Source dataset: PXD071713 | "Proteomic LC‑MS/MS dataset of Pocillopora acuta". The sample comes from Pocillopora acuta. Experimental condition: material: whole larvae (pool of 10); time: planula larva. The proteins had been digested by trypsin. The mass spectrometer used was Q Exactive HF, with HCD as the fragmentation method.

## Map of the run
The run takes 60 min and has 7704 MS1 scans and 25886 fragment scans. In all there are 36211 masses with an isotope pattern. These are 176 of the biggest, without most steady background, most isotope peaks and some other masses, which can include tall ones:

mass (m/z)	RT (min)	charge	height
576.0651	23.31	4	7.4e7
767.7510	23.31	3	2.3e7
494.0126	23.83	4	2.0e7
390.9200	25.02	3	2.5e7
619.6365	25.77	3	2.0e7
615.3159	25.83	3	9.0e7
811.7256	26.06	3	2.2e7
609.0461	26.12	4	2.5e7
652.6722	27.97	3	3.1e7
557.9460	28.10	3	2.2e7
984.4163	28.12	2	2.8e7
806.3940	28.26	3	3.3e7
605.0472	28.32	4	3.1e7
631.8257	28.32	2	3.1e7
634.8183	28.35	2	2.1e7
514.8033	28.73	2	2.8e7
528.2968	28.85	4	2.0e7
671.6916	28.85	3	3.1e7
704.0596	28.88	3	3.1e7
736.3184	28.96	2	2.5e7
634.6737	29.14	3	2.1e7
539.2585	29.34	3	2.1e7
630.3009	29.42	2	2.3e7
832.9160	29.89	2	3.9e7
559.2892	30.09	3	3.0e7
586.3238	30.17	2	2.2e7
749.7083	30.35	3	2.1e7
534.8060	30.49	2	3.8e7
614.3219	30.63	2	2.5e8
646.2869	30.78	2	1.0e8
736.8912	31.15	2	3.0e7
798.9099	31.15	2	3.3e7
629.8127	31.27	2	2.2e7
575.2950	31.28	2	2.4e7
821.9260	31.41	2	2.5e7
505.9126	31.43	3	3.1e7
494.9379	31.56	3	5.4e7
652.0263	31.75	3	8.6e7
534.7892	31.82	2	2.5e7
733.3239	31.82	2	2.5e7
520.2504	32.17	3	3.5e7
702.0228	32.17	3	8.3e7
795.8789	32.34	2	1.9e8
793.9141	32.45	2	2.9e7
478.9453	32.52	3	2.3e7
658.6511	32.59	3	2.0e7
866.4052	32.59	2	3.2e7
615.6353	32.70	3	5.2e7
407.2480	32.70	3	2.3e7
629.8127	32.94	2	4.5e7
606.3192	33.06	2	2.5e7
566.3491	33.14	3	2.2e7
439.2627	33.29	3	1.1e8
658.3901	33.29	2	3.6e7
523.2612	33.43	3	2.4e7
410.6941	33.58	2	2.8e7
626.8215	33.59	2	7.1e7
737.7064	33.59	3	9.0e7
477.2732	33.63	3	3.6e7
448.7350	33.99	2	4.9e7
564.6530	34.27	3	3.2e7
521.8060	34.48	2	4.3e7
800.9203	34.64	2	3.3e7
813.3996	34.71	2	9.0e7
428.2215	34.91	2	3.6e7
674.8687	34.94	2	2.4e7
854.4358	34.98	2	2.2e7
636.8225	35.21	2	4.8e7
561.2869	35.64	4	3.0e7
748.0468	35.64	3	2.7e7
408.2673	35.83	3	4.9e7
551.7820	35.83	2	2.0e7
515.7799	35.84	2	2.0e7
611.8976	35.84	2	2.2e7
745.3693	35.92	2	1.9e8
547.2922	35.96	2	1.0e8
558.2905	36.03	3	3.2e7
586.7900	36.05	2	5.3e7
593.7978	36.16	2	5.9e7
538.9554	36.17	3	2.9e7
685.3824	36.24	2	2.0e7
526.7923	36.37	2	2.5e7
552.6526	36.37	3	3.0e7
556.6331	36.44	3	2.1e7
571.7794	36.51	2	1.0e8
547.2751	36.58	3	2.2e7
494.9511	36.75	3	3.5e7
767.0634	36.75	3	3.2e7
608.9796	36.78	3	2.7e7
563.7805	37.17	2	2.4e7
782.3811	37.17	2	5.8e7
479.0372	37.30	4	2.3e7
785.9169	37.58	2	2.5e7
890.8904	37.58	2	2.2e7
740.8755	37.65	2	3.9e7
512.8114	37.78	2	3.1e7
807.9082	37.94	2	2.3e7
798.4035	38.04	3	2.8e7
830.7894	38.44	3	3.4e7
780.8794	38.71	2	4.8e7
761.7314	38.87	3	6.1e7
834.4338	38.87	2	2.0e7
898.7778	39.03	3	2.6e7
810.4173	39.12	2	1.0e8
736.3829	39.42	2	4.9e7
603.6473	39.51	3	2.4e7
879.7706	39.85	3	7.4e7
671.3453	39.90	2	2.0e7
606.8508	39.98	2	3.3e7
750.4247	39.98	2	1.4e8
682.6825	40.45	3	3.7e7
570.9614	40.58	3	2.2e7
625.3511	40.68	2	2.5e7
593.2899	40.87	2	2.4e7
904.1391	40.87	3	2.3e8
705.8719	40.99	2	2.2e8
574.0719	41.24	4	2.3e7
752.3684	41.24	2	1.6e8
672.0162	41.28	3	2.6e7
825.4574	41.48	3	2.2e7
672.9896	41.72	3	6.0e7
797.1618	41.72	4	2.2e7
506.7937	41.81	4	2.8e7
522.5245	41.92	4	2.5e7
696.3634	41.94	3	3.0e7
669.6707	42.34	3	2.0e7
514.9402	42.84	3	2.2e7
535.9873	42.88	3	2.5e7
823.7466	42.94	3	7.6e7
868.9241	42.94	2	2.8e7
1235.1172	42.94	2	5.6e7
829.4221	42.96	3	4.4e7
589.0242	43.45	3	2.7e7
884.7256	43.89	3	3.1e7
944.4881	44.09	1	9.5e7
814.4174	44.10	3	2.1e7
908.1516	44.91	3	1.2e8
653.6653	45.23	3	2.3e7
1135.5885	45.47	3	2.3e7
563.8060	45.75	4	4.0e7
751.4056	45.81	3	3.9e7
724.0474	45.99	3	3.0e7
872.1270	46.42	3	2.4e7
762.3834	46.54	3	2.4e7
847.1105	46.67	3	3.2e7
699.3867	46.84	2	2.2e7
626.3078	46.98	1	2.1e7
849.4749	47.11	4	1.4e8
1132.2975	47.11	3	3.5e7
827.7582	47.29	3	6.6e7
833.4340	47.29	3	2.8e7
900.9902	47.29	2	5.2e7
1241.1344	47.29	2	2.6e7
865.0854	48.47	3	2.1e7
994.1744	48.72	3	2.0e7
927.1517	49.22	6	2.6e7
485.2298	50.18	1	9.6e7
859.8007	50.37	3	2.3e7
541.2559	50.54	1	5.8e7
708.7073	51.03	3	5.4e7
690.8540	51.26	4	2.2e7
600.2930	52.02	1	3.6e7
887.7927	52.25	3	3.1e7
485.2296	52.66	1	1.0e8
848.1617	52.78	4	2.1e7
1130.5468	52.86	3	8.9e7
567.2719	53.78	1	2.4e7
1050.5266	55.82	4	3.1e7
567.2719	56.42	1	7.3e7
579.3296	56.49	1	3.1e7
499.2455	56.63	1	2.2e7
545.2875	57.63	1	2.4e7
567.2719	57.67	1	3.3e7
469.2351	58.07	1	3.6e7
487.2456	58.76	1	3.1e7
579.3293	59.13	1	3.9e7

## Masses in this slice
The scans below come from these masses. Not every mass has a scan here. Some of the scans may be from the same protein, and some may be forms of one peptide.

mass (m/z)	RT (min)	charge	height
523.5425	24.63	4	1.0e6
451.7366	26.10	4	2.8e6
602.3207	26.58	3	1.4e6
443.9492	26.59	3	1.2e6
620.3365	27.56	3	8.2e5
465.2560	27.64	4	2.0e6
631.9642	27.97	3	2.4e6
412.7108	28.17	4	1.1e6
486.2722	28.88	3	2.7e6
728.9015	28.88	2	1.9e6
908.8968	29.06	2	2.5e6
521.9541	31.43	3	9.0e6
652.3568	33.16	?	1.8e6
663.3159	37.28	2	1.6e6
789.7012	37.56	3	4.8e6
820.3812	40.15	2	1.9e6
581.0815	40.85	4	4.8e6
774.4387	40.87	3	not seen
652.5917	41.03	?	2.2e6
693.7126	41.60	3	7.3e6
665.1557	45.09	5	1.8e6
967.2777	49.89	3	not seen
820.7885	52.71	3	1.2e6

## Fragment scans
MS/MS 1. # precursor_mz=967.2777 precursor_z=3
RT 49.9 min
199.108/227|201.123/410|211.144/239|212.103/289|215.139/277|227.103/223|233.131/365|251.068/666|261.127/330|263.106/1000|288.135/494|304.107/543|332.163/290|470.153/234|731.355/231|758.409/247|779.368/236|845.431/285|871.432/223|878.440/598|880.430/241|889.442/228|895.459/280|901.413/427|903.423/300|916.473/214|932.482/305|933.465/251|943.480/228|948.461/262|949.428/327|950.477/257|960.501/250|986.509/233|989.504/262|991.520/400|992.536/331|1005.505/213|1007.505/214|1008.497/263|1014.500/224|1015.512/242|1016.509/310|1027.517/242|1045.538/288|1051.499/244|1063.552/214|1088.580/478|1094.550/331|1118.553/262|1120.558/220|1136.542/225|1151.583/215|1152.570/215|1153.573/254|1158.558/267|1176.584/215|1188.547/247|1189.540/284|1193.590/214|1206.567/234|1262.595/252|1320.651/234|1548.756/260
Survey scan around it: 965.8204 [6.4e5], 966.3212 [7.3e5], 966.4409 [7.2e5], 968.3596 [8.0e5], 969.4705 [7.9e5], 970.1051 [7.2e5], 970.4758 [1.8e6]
Explained peaks: nothing assigned
Candidates, best first: unknown

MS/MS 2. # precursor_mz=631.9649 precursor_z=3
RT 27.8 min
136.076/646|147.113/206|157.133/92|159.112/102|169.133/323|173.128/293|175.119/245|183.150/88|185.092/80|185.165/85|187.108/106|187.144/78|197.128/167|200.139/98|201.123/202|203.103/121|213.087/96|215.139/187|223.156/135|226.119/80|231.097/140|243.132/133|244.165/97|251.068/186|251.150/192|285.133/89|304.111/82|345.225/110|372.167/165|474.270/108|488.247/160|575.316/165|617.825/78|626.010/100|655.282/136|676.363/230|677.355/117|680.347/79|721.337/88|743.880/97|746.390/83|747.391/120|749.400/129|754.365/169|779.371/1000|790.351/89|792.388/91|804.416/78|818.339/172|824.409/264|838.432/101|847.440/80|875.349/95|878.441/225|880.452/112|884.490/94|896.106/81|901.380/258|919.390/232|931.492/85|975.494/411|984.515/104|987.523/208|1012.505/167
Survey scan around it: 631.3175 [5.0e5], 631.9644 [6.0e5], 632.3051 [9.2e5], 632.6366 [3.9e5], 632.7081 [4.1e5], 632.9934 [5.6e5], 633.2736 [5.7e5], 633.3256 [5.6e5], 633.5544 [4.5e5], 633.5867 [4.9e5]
Explained peaks:
175.119,y1 +R
345.225,y3 +LG
474.270,y4 +E
575.316,y5 +T
676.363,y6 +T
779.371,y7 +C
878.441,y8 +V
975.494,y9 +P
488.247,y9++
372.167,b3 +FSH
655.282,b6 +PAD
818.339,b7 +Y
919.390,b8 +T
901.380,b8-H2O
790.351,a7
169.133,internal-PV-CO
185.092,internal-TT-H2O
197.128,internal-PV
203.103,internal-TT
213.087,internal-TE-H2O
215.139,internal-EL-CO
231.097,internal-TE
243.132,internal-EL
136.076,immonium Y
Candidates, best first:
  FSHPADYTPVCTTELGR, probability 90%

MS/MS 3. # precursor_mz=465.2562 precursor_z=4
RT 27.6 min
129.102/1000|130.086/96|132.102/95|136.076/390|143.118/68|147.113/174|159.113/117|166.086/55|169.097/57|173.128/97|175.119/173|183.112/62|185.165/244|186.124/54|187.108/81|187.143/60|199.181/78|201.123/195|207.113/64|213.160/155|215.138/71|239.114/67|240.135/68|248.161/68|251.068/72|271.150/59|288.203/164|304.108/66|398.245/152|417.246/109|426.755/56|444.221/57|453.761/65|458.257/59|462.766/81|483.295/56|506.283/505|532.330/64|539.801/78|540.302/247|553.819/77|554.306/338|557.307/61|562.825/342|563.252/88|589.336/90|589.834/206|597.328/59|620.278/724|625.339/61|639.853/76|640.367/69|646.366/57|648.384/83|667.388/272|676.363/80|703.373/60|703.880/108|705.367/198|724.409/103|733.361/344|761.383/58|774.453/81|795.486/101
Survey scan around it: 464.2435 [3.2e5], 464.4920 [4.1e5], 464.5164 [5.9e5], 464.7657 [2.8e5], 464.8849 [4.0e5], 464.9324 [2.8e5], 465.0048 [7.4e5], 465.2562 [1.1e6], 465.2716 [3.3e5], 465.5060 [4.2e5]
Explained peaks:
175.119,y1 +R
288.203,y2 +L
417.246,y3 +E
554.306,y4 +H
667.388,y5 +L
795.486,y6 +K
398.245,y6++
462.766,y7++ +E
506.283,y8++ +S
562.825,y9++ +L
271.150,b2 +NR
563.252,b4 +YE
620.278,b5 +G
733.361,b6 +I
453.761,y7-H2O++
553.819,y9-H2O++
703.880,y12-NH3++
705.367,a6
173.128,internal-LS-CO
183.112,internal-LS-H2O
201.123,internal-LS
458.257,internal-LSEK
136.076,immonium Y
Candidates, best first:
  NRYEGILSEKLHELR via the M+1 peak, probability 99%

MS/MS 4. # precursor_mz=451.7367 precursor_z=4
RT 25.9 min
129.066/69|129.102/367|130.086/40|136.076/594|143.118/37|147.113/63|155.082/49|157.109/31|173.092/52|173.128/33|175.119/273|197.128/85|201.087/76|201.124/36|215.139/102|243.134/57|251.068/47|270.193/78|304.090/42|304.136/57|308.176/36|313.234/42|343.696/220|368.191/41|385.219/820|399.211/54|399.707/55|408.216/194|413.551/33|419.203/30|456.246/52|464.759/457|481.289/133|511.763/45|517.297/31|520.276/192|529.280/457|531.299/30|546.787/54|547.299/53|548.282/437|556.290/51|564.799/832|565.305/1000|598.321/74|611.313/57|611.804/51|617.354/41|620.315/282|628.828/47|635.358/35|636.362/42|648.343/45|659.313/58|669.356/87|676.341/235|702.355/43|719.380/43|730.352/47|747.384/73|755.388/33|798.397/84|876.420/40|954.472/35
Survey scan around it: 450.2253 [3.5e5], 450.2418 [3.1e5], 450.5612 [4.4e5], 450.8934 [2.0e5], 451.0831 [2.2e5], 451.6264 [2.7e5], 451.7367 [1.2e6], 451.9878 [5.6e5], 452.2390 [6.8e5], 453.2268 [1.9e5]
Explained peaks:
175.119,y1 +R
308.176,y4++ +FHR
343.696,y5++ +A
408.216,y6++ +E
464.759,y7++ +I
529.280,y8++ +E
564.799,y9++ +A
628.828,y10++ +Q
270.193,b2 +RL
385.219,b3 +D
548.282,b4 +Y
676.341,b5 +Q
747.384,b6 +A
876.420,b7 +E
157.109,y1-H2O
598.321,y4-NH3
669.356,y5-NH3
798.397,y6-NH3
399.211,y6-H2O++
399.707,y6-NH3++
456.246,y7-NH3++
520.276,y8-H2O++
556.290,y9-NH3++
620.315,y10-NH3++
368.191,b3-NH3
659.313,b5-NH3
730.352,b6-NH3
648.343,a5
719.380,a6
173.092,internal-AE-CO
201.087,internal-AE
215.139,internal-EI-CO
243.134,internal-EI
136.076,immonium Y
565.305,y9++ isotope
Candidates, best first:
  RLDYQAEIEAFHRR, probability 99%

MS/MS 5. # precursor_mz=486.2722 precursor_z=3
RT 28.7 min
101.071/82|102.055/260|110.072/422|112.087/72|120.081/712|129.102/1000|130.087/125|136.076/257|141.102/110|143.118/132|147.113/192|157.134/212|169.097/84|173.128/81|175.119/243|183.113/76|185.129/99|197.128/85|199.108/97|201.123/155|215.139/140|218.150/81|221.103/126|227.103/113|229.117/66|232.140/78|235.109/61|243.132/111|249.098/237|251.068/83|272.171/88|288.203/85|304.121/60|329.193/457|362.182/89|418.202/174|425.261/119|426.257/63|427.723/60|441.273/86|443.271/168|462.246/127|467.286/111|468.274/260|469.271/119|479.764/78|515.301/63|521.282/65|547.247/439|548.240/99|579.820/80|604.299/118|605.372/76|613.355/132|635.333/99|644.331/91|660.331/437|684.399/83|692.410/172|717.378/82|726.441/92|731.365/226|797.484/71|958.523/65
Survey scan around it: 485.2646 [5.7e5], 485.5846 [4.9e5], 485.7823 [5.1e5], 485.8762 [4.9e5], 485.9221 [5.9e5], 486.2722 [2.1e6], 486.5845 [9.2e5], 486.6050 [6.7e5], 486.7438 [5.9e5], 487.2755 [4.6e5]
Explained peaks:
175.119,y1 +R
418.202,y3 +NE
547.247,y4 +E
660.331,y5 +L
731.365,y6 +A
613.355,b5
726.441,b6 +I
797.484,b7 +A
467.286,b4-NH3
102.055,immonium E
112.087,immonium R-NH3
Candidates, best first:
  IKELEIALENER, probability 98%

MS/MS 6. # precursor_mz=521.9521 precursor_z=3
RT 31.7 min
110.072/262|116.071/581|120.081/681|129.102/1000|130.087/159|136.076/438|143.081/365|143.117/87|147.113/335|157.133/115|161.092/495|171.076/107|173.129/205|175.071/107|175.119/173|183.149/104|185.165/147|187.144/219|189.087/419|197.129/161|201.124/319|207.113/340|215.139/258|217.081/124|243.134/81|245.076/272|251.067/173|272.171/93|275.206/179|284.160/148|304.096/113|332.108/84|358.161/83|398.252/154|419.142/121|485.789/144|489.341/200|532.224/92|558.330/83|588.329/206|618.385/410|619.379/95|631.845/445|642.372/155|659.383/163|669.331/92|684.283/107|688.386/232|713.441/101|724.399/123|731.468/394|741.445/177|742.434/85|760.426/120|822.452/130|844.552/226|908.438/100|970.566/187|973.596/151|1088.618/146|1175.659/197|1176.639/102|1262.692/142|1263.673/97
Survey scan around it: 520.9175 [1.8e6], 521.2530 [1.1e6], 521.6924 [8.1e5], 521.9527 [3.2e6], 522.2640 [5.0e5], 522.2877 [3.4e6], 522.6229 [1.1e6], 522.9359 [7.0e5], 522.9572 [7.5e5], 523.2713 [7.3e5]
Explained peaks:
147.113,y1 +K
275.206,y2 +K
489.341,y4 +TI
618.385,y5 +E
731.468,y6 +L
844.552,y7 +L
973.596,y8 +E
1088.618,y9 +D
1175.659,y10 +S
588.329,y10++
1262.692,y11 +S
631.845,y11++
688.386,y12++ +L
189.087,b2 +ST
129.102,y1-H2O
130.087,y1-NH3
171.076,b2-H2O
284.160,b3-H2O
161.092,a2
332.108,internal-SDE
358.161,internal-DEL
419.142,internal-SSDE
Candidates, best first:
  STLSSDELLETIKK, probability 99%

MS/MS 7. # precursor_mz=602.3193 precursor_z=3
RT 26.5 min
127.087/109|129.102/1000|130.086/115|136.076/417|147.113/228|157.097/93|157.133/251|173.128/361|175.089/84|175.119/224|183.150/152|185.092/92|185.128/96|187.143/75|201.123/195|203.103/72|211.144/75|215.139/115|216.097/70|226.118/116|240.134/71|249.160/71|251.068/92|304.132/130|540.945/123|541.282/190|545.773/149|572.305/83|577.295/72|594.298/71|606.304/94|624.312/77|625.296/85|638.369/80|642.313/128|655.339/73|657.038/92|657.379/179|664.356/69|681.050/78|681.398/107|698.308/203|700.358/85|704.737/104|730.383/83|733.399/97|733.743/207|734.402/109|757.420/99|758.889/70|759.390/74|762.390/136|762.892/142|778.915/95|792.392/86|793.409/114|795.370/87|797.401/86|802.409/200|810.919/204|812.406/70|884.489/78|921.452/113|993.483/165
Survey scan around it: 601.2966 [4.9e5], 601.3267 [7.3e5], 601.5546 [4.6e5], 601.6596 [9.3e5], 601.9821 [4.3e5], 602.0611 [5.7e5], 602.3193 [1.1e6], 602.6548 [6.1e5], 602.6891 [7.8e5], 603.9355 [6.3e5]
Explained peaks:
175.119,y1 +R
606.304,y5
792.392,y7 +SV
921.452,y8 +E
758.889,y13++
802.409,y14++ +S
201.123,b2 +SI
793.409,y14-H2O++
541.282,b10-H2O++
173.128,a2
759.390,y13++ isotope
Candidates, best first:
  SISPQLEKESVSQCIR via the M+1 peak, probability 70%
  ALPPLTYQQEEM[+15.9949]LKK, probability 10%

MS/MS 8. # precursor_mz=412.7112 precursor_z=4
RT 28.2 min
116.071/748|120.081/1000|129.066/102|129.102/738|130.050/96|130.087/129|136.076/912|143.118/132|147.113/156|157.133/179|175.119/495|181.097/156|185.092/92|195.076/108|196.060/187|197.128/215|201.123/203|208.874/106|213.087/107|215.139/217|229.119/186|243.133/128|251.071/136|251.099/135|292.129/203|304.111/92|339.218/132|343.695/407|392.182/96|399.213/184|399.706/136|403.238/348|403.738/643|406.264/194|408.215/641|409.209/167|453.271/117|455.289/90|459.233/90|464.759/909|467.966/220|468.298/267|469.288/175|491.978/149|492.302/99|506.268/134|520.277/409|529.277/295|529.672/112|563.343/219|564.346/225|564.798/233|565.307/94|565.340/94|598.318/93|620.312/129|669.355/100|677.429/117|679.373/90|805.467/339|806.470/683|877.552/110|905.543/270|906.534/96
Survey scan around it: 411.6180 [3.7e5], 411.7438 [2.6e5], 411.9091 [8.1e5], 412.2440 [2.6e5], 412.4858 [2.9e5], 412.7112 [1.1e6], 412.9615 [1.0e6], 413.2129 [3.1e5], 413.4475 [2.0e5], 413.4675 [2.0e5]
Compared with scan 4, the neutral mass is about 156.10 Da lighter. The peaks in common include that scan's y1, y5++, y6++, y7++, y8++ and y9++. Moved by the same mass: scan 4's b3 to 229.119 (b2 here), b4 to 392.182 (b3 here).
Explained peaks:
175.119,y1 +R
343.695,y5++
408.215,y6++ +E
464.759,y7++ +I
529.277,y8++ +E
564.798,y9++ +A
229.119,b2 +LD
392.182,b3 +Y
598.318,y4-NH3
669.355,y5-NH3
399.213,y6-H2O++
399.706,y6-NH3++
520.277,y8-H2O++
620.312,y10-NH3++
201.123,a2
215.139,internal-EI-CO
243.133,internal-EI
292.129,internal-YQ
120.081,immonium F
136.076,immonium Y
Candidates, best first:
  LDYQAEIEAFHRR, probability 99%

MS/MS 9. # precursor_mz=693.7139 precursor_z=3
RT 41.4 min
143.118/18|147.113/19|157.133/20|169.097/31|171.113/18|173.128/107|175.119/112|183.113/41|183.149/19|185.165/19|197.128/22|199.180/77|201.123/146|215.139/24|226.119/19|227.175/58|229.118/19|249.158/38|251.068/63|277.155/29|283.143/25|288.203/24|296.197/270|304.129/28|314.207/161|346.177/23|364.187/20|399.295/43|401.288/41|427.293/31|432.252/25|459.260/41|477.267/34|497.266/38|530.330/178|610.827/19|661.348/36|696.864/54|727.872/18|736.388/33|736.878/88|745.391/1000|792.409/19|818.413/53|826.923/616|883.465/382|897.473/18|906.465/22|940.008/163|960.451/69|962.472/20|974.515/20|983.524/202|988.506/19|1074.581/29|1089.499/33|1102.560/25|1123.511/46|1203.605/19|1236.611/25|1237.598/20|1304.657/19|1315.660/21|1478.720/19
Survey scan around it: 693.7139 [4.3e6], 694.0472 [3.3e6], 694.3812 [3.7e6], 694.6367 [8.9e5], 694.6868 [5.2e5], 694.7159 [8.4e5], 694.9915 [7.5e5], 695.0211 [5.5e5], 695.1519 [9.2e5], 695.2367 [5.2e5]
Explained peaks:
175.119,y1 +R
288.203,y2 +L
401.288,y3 +I
530.330,y4 +E
906.465,y7 +NFD
610.827,y10++ +TGR
661.348,y11++ +T
696.864,y12++ +A
745.391,y13++ +P
826.923,y14++ +Y
883.465,y15++ +L
940.008,y16++ +L
983.524,y17++ +S
201.123,b2 +LS
314.207,b3 +L
427.293,b4 +L
1102.560,y9-NH3
1203.605,y10-NH3
1304.657,y11-NH3
736.388,y13-H2O++
736.878,y13-NH3++
818.413,y14-NH3++
974.515,y17-H2O++
183.113,b2-H2O
296.197,b3-H2O
173.128,a2
399.295,a4
169.097,internal-PA
199.180,internal-LL-CO
227.175,internal-LL
249.158,internal-LY-CO
277.155,internal-LY
Candidates, best first:
  LSLLYPATTGRNFDEILR, probability 99%

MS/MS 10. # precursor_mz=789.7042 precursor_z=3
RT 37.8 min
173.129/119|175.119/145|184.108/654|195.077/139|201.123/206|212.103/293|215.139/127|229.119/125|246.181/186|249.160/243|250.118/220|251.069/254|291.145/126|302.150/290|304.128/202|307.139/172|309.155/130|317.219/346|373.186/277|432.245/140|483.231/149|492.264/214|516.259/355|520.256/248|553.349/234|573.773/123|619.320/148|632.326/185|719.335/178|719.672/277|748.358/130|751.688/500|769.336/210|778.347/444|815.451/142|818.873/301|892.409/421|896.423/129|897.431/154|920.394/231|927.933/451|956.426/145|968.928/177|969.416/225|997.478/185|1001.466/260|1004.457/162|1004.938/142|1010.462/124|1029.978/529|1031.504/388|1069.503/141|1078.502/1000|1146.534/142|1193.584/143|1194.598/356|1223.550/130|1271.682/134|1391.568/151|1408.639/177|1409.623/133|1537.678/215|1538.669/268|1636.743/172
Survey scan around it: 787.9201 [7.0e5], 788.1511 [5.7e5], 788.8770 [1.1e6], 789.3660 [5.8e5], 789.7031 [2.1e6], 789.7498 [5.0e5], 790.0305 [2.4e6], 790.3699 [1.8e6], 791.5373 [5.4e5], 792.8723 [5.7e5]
Explained peaks:
246.181,y2 +VK
317.219,y3 +A
432.245,y4 +D
632.326,y6 +AE
1031.504,y9 +QRD
516.259,y9++
1146.534,y10 +D
573.773,y10++
1408.639,y12 +FD
1537.678,y13 +E
769.336,y13++
1636.743,y14 +V
818.873,y14++
892.409,y15++ +F
927.933,y16++ +A
1001.466,y17++ +F
1029.978,y18++ +G
1078.502,y19++ +P
719.335,y19+++
751.688,y20+++ +P
212.103,b2 +NP
309.155,b3 +P
1069.503,y19-H2O++
195.077,b2-NH3
291.145,b3-H2O
184.108,a2
201.123,internal-VE-CO
229.119,internal-VE
302.150,internal-PGF
373.186,internal-PGFA
520.256,internal-PGFAF
619.320,internal-PGFAFV
719.672,y19+++ isotope
1538.669,y13 isotope
Candidates, best first:
  NPPGFAFVEFDDQRDAEDAVK, probability 99%

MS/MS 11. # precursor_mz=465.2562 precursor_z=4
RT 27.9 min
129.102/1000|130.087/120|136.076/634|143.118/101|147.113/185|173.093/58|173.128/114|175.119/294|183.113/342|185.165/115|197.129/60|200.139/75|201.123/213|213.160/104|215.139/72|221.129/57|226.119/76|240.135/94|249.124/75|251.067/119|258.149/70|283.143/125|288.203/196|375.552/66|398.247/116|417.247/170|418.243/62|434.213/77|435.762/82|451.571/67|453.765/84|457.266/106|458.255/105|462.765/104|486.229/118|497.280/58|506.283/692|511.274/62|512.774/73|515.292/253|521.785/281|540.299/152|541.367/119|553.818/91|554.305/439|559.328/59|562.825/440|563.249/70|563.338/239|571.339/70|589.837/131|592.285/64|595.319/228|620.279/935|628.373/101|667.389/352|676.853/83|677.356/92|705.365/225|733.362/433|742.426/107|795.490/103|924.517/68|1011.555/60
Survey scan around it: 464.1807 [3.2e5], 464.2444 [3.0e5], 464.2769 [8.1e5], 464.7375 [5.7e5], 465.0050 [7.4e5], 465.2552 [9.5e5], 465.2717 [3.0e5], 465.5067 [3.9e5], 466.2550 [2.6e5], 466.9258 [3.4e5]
Explained peaks:
175.119,y1 +R
288.203,y2 +L
417.247,y3 +E
554.305,y4 +H
667.389,y5 +L
795.490,y6 +K
398.247,y6++
924.517,y7 +E
462.765,y7++
1011.555,y8 +S
506.283,y8++
562.825,y9++ +L
375.552,y9+++
434.213,b3 +NRY
620.279,b5 +EG
733.362,b6 +I
453.765,y7-H2O++
497.280,y8-H2O++
553.818,y9-H2O++
592.285,a5
705.365,a6
173.128,internal-LS-CO
183.113,internal-LS-H2O
201.123,internal-LS
136.076,immonium Y
Candidates, best first:
  NRYEGILSEKLHELR via the M+1 peak, probability 99%

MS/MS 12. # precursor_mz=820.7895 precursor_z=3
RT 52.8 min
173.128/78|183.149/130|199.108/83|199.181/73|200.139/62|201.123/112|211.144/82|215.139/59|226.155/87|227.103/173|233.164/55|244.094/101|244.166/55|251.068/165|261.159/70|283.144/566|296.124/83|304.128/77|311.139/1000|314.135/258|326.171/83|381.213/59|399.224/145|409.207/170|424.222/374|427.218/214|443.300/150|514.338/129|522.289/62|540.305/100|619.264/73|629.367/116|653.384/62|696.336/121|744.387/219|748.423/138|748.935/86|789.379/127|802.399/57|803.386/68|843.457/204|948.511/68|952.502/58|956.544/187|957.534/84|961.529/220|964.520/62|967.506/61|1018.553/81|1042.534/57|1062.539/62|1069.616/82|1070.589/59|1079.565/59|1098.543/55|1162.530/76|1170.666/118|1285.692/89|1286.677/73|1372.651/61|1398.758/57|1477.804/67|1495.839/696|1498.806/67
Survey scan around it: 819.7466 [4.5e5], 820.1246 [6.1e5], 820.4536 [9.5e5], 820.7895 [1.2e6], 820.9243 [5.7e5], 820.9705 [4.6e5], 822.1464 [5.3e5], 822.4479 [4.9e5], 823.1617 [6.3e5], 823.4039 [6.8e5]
Explained peaks:
443.300,y4
514.338,y5 +A
629.367,y6 +D
744.387,y7 +D
843.457,y8 +V
956.544,y9 +L
1069.616,y10 +L
1170.666,y11 +T
1285.692,y12 +D
1398.758,y13 +L
1495.839,y14 +P
748.423,y14++
961.529,y18++
311.139,b2 +YF
424.222,b3 +I
200.139,y2-H2O
201.123,y2-NH3
1477.804,y14-H2O
283.144,a2
183.149,internal-LP-CO
199.108,internal-PE-CO
211.144,internal-LP
215.139,internal-TL
226.155,internal-PK
227.103,internal-PE
233.164,internal-FI-CO
261.159,internal-FI
296.124,internal-PES-H2O
314.135,internal-PES
326.171,internal-PLD
427.218,internal-LPES
540.305,internal-PLDTL
653.384,internal-PLDTLL
Candidates, best first:
  YFILPESLPLDTLLVDDAPKAK via the M+2 peak, probability 99%

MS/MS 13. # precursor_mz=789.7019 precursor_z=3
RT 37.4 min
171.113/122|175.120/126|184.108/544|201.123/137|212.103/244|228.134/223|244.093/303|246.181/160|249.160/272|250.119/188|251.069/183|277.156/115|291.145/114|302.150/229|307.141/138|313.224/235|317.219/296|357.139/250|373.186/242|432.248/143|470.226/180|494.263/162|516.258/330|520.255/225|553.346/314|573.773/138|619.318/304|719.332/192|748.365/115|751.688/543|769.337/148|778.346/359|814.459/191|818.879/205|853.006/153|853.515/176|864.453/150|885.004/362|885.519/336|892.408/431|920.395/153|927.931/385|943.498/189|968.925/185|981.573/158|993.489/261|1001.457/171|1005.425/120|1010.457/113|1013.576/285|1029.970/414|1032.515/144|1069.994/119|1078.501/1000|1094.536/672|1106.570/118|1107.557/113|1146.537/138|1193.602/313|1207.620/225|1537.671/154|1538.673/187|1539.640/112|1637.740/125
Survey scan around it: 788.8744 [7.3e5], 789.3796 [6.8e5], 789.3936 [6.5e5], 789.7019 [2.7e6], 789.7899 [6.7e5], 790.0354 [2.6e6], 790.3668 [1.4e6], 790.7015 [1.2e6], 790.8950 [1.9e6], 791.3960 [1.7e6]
The same precursor as scan 10 and at about the same time. Shared peaks include scan 10's y14++, y15++, y16++, y17++, y18++, y19++, y19+++ and y20+++.
Explained peaks:
246.181,y2 +VK
317.219,y3 +A
432.248,y4 +D
516.258,y9++
1146.537,y10 +D
573.773,y10++
1537.671,y13 +EFD
769.337,y13++
818.879,y14++ +V
892.408,y15++ +F
927.931,y16++ +A
1001.457,y17++ +F
1029.970,y18++ +G
1078.501,y19++ +P
719.332,y19+++
751.688,y20+++ +P
212.103,b2 +NP
1069.994,y19-NH3++
291.145,b3-H2O
184.108,a2
302.150,internal-PGF
373.186,internal-PGFA
520.255,internal-PGFAF
1538.673,y13 isotope
Candidates, best first:
  NPPGFAFVEFDDQRDAEDAVK, probability 99%

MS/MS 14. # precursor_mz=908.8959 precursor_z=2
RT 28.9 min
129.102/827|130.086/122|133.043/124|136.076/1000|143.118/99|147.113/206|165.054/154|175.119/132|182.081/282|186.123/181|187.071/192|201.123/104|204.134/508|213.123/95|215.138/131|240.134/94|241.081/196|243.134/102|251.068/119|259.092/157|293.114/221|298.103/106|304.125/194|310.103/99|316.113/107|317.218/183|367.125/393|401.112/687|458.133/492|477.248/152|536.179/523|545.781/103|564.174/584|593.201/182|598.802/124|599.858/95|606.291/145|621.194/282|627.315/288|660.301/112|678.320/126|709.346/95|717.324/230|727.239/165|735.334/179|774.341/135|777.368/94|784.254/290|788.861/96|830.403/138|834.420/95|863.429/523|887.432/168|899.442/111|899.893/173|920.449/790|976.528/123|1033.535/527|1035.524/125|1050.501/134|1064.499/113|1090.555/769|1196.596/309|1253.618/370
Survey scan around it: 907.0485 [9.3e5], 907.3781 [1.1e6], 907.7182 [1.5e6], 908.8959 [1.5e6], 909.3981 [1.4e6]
Explained peaks: nothing assigned
Candidates, best first: no confident match

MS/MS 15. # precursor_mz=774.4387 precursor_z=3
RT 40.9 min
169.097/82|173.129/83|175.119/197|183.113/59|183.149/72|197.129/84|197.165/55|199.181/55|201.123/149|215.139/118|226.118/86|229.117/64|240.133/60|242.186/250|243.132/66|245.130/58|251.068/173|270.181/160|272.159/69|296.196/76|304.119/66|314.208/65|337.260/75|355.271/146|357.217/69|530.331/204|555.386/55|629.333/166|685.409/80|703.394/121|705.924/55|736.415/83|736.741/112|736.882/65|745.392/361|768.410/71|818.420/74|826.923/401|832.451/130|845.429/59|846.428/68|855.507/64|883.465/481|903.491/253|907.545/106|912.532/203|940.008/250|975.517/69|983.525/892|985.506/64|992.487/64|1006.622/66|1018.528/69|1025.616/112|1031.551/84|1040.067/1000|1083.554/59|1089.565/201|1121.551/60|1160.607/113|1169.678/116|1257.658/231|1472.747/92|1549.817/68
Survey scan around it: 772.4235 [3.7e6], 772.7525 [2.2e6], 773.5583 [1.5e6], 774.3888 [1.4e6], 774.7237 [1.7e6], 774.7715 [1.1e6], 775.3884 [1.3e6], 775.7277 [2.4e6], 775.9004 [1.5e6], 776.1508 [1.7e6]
Explained peaks:
175.119,y1 +R
530.331,y4 +EIL
745.392,y13++
826.923,y14++ +Y
883.465,y15++ +L
940.008,y16++ +L
983.525,y17++ +S
1040.067,y18++ +L
736.415,y19+++ +K
242.186,b2 +LK
355.271,b3 +L
555.386,b5 +SL
1472.747,y13-NH3
736.882,y13-NH3++
1031.551,y18-NH3++
337.260,b3-H2O
169.097,internal-PA
173.129,internal-LS-CO
183.113,internal-LS-H2O
201.123,internal-LS
215.139,internal-EI-CO
243.132,internal-EI
296.196,internal-LSL-H2O
314.208,internal-LSL
Candidates, best first:
  LKLSLLYPATTGRNFDEILR via the M+1 peak, probability 90%

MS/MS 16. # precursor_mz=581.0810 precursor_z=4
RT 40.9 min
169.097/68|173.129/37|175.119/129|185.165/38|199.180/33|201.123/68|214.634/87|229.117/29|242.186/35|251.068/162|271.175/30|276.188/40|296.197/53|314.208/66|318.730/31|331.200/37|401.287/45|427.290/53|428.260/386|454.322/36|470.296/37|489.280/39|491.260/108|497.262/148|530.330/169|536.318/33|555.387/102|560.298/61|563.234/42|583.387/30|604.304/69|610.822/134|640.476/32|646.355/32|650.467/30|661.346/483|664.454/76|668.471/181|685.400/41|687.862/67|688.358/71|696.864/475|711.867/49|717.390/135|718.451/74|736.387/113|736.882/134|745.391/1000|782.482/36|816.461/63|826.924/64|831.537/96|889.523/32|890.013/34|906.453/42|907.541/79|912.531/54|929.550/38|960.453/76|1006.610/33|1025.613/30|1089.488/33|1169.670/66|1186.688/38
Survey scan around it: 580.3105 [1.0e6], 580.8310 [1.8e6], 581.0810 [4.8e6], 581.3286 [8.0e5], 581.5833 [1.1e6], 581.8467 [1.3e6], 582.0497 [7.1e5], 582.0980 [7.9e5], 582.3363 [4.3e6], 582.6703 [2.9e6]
Explained peaks:
175.119,y1 +R
401.287,y3 +IL
530.330,y4 +E
560.298,y9++
610.822,y10++ +T
661.346,y11++ +T
696.864,y12++ +A
745.391,y13++ +P
497.262,y13+++
826.924,y14++ +Y
242.186,b2 +LK
555.387,b5 +LSL
668.471,b6 +L
831.537,b7 +Y
271.175,y2-NH3
687.862,y12-H2O++
688.358,y12-NH3++
736.387,y13-H2O++
736.882,y13-NH3++
640.476,a6
169.097,internal-PA
173.129,internal-LS-CO
201.123,internal-LS
296.197,internal-LSL-H2O
314.208,internal-LSL
427.290,internal-LSLL
Candidates, best first:
  LKLSLLYPATTGRNFDEILR via the M+1 peak, probability 99%

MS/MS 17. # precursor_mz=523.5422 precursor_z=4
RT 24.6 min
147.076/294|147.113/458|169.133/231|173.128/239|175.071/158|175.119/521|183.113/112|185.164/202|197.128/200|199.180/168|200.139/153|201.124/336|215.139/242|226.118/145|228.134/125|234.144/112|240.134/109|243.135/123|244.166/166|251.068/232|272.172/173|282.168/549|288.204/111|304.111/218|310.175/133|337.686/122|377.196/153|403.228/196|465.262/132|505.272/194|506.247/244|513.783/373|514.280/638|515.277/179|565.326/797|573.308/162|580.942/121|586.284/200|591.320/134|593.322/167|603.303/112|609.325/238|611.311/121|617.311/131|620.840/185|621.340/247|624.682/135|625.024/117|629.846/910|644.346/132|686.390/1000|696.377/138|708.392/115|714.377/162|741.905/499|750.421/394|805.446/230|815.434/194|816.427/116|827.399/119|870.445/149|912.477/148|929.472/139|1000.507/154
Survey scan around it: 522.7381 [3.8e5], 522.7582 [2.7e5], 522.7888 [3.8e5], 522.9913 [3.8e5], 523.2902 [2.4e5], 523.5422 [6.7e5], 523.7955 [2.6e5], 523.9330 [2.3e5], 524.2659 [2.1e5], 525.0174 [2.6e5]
Explained peaks:
175.119,y1 +R
288.204,y2 +I
573.308,y5 +GNN
465.262,y8++ +SIR
565.326,y10++ +SL
629.846,y11++ +E
686.390,y12++ +L
750.421,y13++ +Q
591.320,b5
620.840,y11-H2O++
621.340,y11-NH3++
741.905,y13-NH3++
377.196,b3-H2O
815.434,b7-NH3
Candidates, best first:
  HKEPVQLESLSIRGNNIR via the M+1 peak, probability 90%

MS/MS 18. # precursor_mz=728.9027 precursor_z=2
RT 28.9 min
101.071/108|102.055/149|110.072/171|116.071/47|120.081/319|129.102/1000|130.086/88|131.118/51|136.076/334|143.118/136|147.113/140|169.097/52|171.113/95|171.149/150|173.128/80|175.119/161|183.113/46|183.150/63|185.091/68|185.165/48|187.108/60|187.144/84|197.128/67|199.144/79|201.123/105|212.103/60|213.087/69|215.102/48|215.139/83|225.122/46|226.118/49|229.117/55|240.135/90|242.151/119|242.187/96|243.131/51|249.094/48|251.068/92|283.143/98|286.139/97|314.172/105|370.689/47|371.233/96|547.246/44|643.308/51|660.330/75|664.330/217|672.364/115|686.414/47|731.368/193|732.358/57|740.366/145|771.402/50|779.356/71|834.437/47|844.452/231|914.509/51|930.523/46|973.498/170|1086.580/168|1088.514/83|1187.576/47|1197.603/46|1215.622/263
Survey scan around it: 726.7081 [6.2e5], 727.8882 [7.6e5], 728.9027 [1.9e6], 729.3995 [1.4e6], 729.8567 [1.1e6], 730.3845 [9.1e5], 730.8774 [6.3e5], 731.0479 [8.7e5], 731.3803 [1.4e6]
Same neutral mass as scan 5, in a different charge state and at about the same time. The peaks in common include that scan's y1, y4, y5 and y6.
Explained peaks:
175.119,y1 +R
547.246,y4 +ENE
660.330,y5 +L
731.368,y6 +A
844.452,y7 +I
973.498,y8 +E
1086.580,y9 +L
1215.622,y10 +E
672.364,y11++ +K
242.187,b2 +IK
371.233,b3 +E
643.308,y5-NH3
1197.603,y10-H2O
314.172,internal-EIA
102.055,immonium E
Candidates, best first:
  IKELEIALENER, probability 99%

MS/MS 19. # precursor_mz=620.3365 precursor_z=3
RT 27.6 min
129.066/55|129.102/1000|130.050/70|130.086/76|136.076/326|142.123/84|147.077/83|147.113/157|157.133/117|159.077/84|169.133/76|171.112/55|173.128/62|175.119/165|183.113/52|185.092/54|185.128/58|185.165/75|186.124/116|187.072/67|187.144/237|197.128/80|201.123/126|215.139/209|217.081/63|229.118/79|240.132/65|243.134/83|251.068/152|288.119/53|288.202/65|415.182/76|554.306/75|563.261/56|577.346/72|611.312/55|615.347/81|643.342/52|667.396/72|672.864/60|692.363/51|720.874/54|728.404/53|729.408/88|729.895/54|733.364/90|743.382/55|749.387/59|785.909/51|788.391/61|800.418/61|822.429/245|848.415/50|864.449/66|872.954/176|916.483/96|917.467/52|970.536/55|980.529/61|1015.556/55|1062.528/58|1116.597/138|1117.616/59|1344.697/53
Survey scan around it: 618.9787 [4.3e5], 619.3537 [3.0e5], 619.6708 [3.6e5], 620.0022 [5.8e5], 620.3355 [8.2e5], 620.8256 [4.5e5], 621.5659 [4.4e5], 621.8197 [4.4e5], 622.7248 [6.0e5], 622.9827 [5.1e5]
Explained peaks:
175.119,y1 +R
288.202,y2 +L
554.306,y4 +HE
667.396,y5 +L
563.261,b4
733.364,b6 +GI
1062.528,b9 +LSE
720.874,b12++ +KLH
643.342,b11-H2O++
136.076,immonium Y
Candidates, best first:
  NRYEGILSEKLHELR via the M+2 peak, probability 90%

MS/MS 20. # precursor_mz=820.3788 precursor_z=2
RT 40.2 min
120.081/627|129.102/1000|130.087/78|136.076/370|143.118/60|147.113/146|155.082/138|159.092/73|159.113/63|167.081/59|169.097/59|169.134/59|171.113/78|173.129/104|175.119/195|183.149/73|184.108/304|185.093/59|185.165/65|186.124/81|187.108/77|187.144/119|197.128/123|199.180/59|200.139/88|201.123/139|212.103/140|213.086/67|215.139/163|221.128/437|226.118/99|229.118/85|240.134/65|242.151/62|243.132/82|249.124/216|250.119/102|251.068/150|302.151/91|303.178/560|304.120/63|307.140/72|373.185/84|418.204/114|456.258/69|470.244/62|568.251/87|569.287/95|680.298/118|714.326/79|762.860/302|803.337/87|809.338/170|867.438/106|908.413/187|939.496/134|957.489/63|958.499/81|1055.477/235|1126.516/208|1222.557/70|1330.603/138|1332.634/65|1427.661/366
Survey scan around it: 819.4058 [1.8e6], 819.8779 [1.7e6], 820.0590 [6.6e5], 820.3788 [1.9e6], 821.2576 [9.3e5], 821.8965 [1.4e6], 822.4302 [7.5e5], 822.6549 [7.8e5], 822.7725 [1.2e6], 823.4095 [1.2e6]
Explained peaks:
175.119,y1 +R
303.178,y2 +Q
418.204,y3 +D
680.298,y5 +FD
809.338,y6 +E
908.413,y7 +V
1055.477,y8 +F
1126.516,y9 +A
1330.603,y11 +GF
1427.661,y12 +P
714.326,y12++
762.860,y13++ +P
212.103,b2 +NP
184.108,a2
302.151,internal-PGF
373.185,internal-PGFA
120.081,immonium F
Candidates, best first:
  NPPGFAFVEFDDQR via the M+1 peak, probability 95%

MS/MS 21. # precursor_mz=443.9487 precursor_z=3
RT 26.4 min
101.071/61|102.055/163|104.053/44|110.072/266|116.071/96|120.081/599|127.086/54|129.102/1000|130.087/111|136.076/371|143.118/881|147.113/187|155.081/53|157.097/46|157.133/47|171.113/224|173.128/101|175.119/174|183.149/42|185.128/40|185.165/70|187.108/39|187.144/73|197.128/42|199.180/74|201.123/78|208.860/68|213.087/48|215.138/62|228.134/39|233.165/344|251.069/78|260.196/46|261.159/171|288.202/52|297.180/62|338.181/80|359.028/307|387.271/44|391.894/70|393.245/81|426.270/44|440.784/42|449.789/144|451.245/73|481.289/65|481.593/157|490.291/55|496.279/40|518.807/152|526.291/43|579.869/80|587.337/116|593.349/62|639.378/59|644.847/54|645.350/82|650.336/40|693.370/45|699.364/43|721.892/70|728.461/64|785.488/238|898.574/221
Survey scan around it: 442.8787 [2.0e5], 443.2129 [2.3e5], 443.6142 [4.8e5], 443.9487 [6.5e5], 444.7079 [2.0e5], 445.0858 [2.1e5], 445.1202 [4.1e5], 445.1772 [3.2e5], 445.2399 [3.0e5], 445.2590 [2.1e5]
Explained peaks:
147.113,y1 +K
260.196,y2 +L
728.461,y6
785.488,y7 +G
393.245,y7++
898.574,y8 +I
449.789,y8++
579.869,y10++ +FI
171.113,b2 +AV
129.102,y1-H2O
130.087,y1-NH3
440.784,y8-H2O++
143.118,a2
120.081,immonium F
Candidates, best first:
  AVFIIGPDKKLK via the M+1 peak, probability 99%

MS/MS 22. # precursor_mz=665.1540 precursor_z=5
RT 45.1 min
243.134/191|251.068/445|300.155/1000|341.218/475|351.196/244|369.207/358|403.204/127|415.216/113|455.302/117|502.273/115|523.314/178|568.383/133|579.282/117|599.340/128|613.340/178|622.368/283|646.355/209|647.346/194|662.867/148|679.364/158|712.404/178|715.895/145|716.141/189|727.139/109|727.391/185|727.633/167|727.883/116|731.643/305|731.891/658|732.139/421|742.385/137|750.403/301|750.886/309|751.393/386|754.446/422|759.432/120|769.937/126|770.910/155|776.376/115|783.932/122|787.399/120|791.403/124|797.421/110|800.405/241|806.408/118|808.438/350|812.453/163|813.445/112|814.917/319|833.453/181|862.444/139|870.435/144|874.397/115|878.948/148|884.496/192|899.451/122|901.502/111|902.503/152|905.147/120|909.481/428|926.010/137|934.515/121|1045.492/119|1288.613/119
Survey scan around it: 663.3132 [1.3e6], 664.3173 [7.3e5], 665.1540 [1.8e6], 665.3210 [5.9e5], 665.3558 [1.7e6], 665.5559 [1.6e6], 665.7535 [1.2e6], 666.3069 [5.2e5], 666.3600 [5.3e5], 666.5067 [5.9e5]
Explained peaks:
622.368,y5
808.438,y7 +GE
909.481,y8 +T
579.282,y10++ +TM(ox)
750.886,y13++ +TLE
800.405,y14++ +V
862.444,y23+++
905.147,y24+++ +K
243.134,b2 +(ac)-SI
300.155,b3 +G
812.453,b15++
791.403,y7-NH3
902.503,b17-H2O++
751.393,y13++ isotope
Candidates, best first:
  (ac)-SIGVPIKILHEAEGHVVTLETM(ox)TGEVYRGK, probability 90%

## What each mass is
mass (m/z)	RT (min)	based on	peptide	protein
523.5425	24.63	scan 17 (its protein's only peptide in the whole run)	HKEPVQLESLSIRGNNIR via the M+1 peak	Small nuclear ribonucleoprotein Sm D1 (A0A3M6UNH4) (rests on one peptide)
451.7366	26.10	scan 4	RLDYQAEIEAFHRR	ATP synthase subunit b (A0A3M6UD64)
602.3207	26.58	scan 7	SISPQLEKESVSQCIR via the M+1 peak (uncertain)	ATP synthase subunit b (A0A3M6UD64), if the peptide is right
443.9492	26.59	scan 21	AVFIIGPDKKLK via the M+1 peak	Thioredoxin domain-containing protein (A0A3M6T9K8)
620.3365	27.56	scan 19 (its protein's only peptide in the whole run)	NRYEGILSEKLHELR via the M+2 peak	LTD domain-containing protein (A0A3M6TV08) (rests on one peptide)
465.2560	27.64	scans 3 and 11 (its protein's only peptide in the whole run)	NRYEGILSEKLHELR via the M+1 peak	LTD domain-containing protein (A0A3M6TV08) (rests on one peptide)
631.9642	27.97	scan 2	FSHPADYTPVCTTELGR	Thioredoxin domain-containing protein (A0A3M6T9K8)
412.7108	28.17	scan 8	LDYQAEIEAFHRR	ATP synthase subunit b (A0A3M6UD64)
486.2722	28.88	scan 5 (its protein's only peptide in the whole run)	IKELEIALENER	Ubiquitin-like modifier-activating enzyme 5 (A0A3M6UK66) (rests on one peptide)
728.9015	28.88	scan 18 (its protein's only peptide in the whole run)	IKELEIALENER	Ubiquitin-like modifier-activating enzyme 5 (A0A3M6UK66) (rests on one peptide)
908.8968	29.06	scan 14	unlabelled	-
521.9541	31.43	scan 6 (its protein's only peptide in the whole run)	STLSSDELLETIKK	Copper transport protein ATOX1 (A0A3M6UPD6) (rests on one peptide)
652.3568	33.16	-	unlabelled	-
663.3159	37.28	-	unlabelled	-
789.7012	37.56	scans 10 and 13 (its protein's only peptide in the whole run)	NPPGFAFVEFDDQRDAEDAVK	RRM domain-containing protein (A0A3M6UCW4) (rests on one peptide)
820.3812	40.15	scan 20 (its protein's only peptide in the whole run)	NPPGFAFVEFDDQR via the M+1 peak	RRM domain-containing protein (A0A3M6UCW4) (rests on one peptide)
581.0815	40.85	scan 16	LKLSLLYPATTGRNFDEILR via the M+1 peak	Thioredoxin domain-containing protein (A0A3M6T9K8)
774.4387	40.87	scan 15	LKLSLLYPATTGRNFDEILR via the M+1 peak	Thioredoxin domain-containing protein (A0A3M6T9K8)
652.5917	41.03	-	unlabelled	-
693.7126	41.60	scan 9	LSLLYPATTGRNFDEILR	Thioredoxin domain-containing protein (A0A3M6T9K8)
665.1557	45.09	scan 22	(ac)-SIGVPIKILHEAEGHVVTLETM(ox)TGEVYRGK	Small nuclear ribonucleoprotein Sm D3 (A0A3M6TJS5)
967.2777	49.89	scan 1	unlabelled	-
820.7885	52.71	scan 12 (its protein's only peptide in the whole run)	YFILPESLPLDTLLVDDAPKAK via the M+2 peak	Small nuclear ribonucleoprotein Sm D1 (A0A3M6UNH4) (rests on one peptide)

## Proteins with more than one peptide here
- Scans 2, 9, 15, 16 and 21: 4 peptides of Thioredoxin domain-containing protein (pdam_00009062, A0A3M6T9K8, Pocillopora damicornis). These scans cover residues 34-50 and 128-157 of its 220 residues.
- Scans 4 and 8: 2 peptides of ATP synthase subunit b (pdam_00018638, A0A3M6UD64, Pocillopora damicornis). These scans cover residues 187-200 of its 240 residues. Scan 7 may belong here too.
- Scans 10, 13 and 20: 2 peptides of RRM domain-containing protein (pdam_00020806, A0A3M6UCW4, Pocillopora damicornis). These scans cover residues 44-64 of its 199 residues.
- Scans 12 and 17: 2 peptides of Small nuclear ribonucleoprotein Sm D1 (pdam_00014056, A0A3M6UNH4, Pocillopora damicornis). These scans cover residues 49-88 of its 138 residues.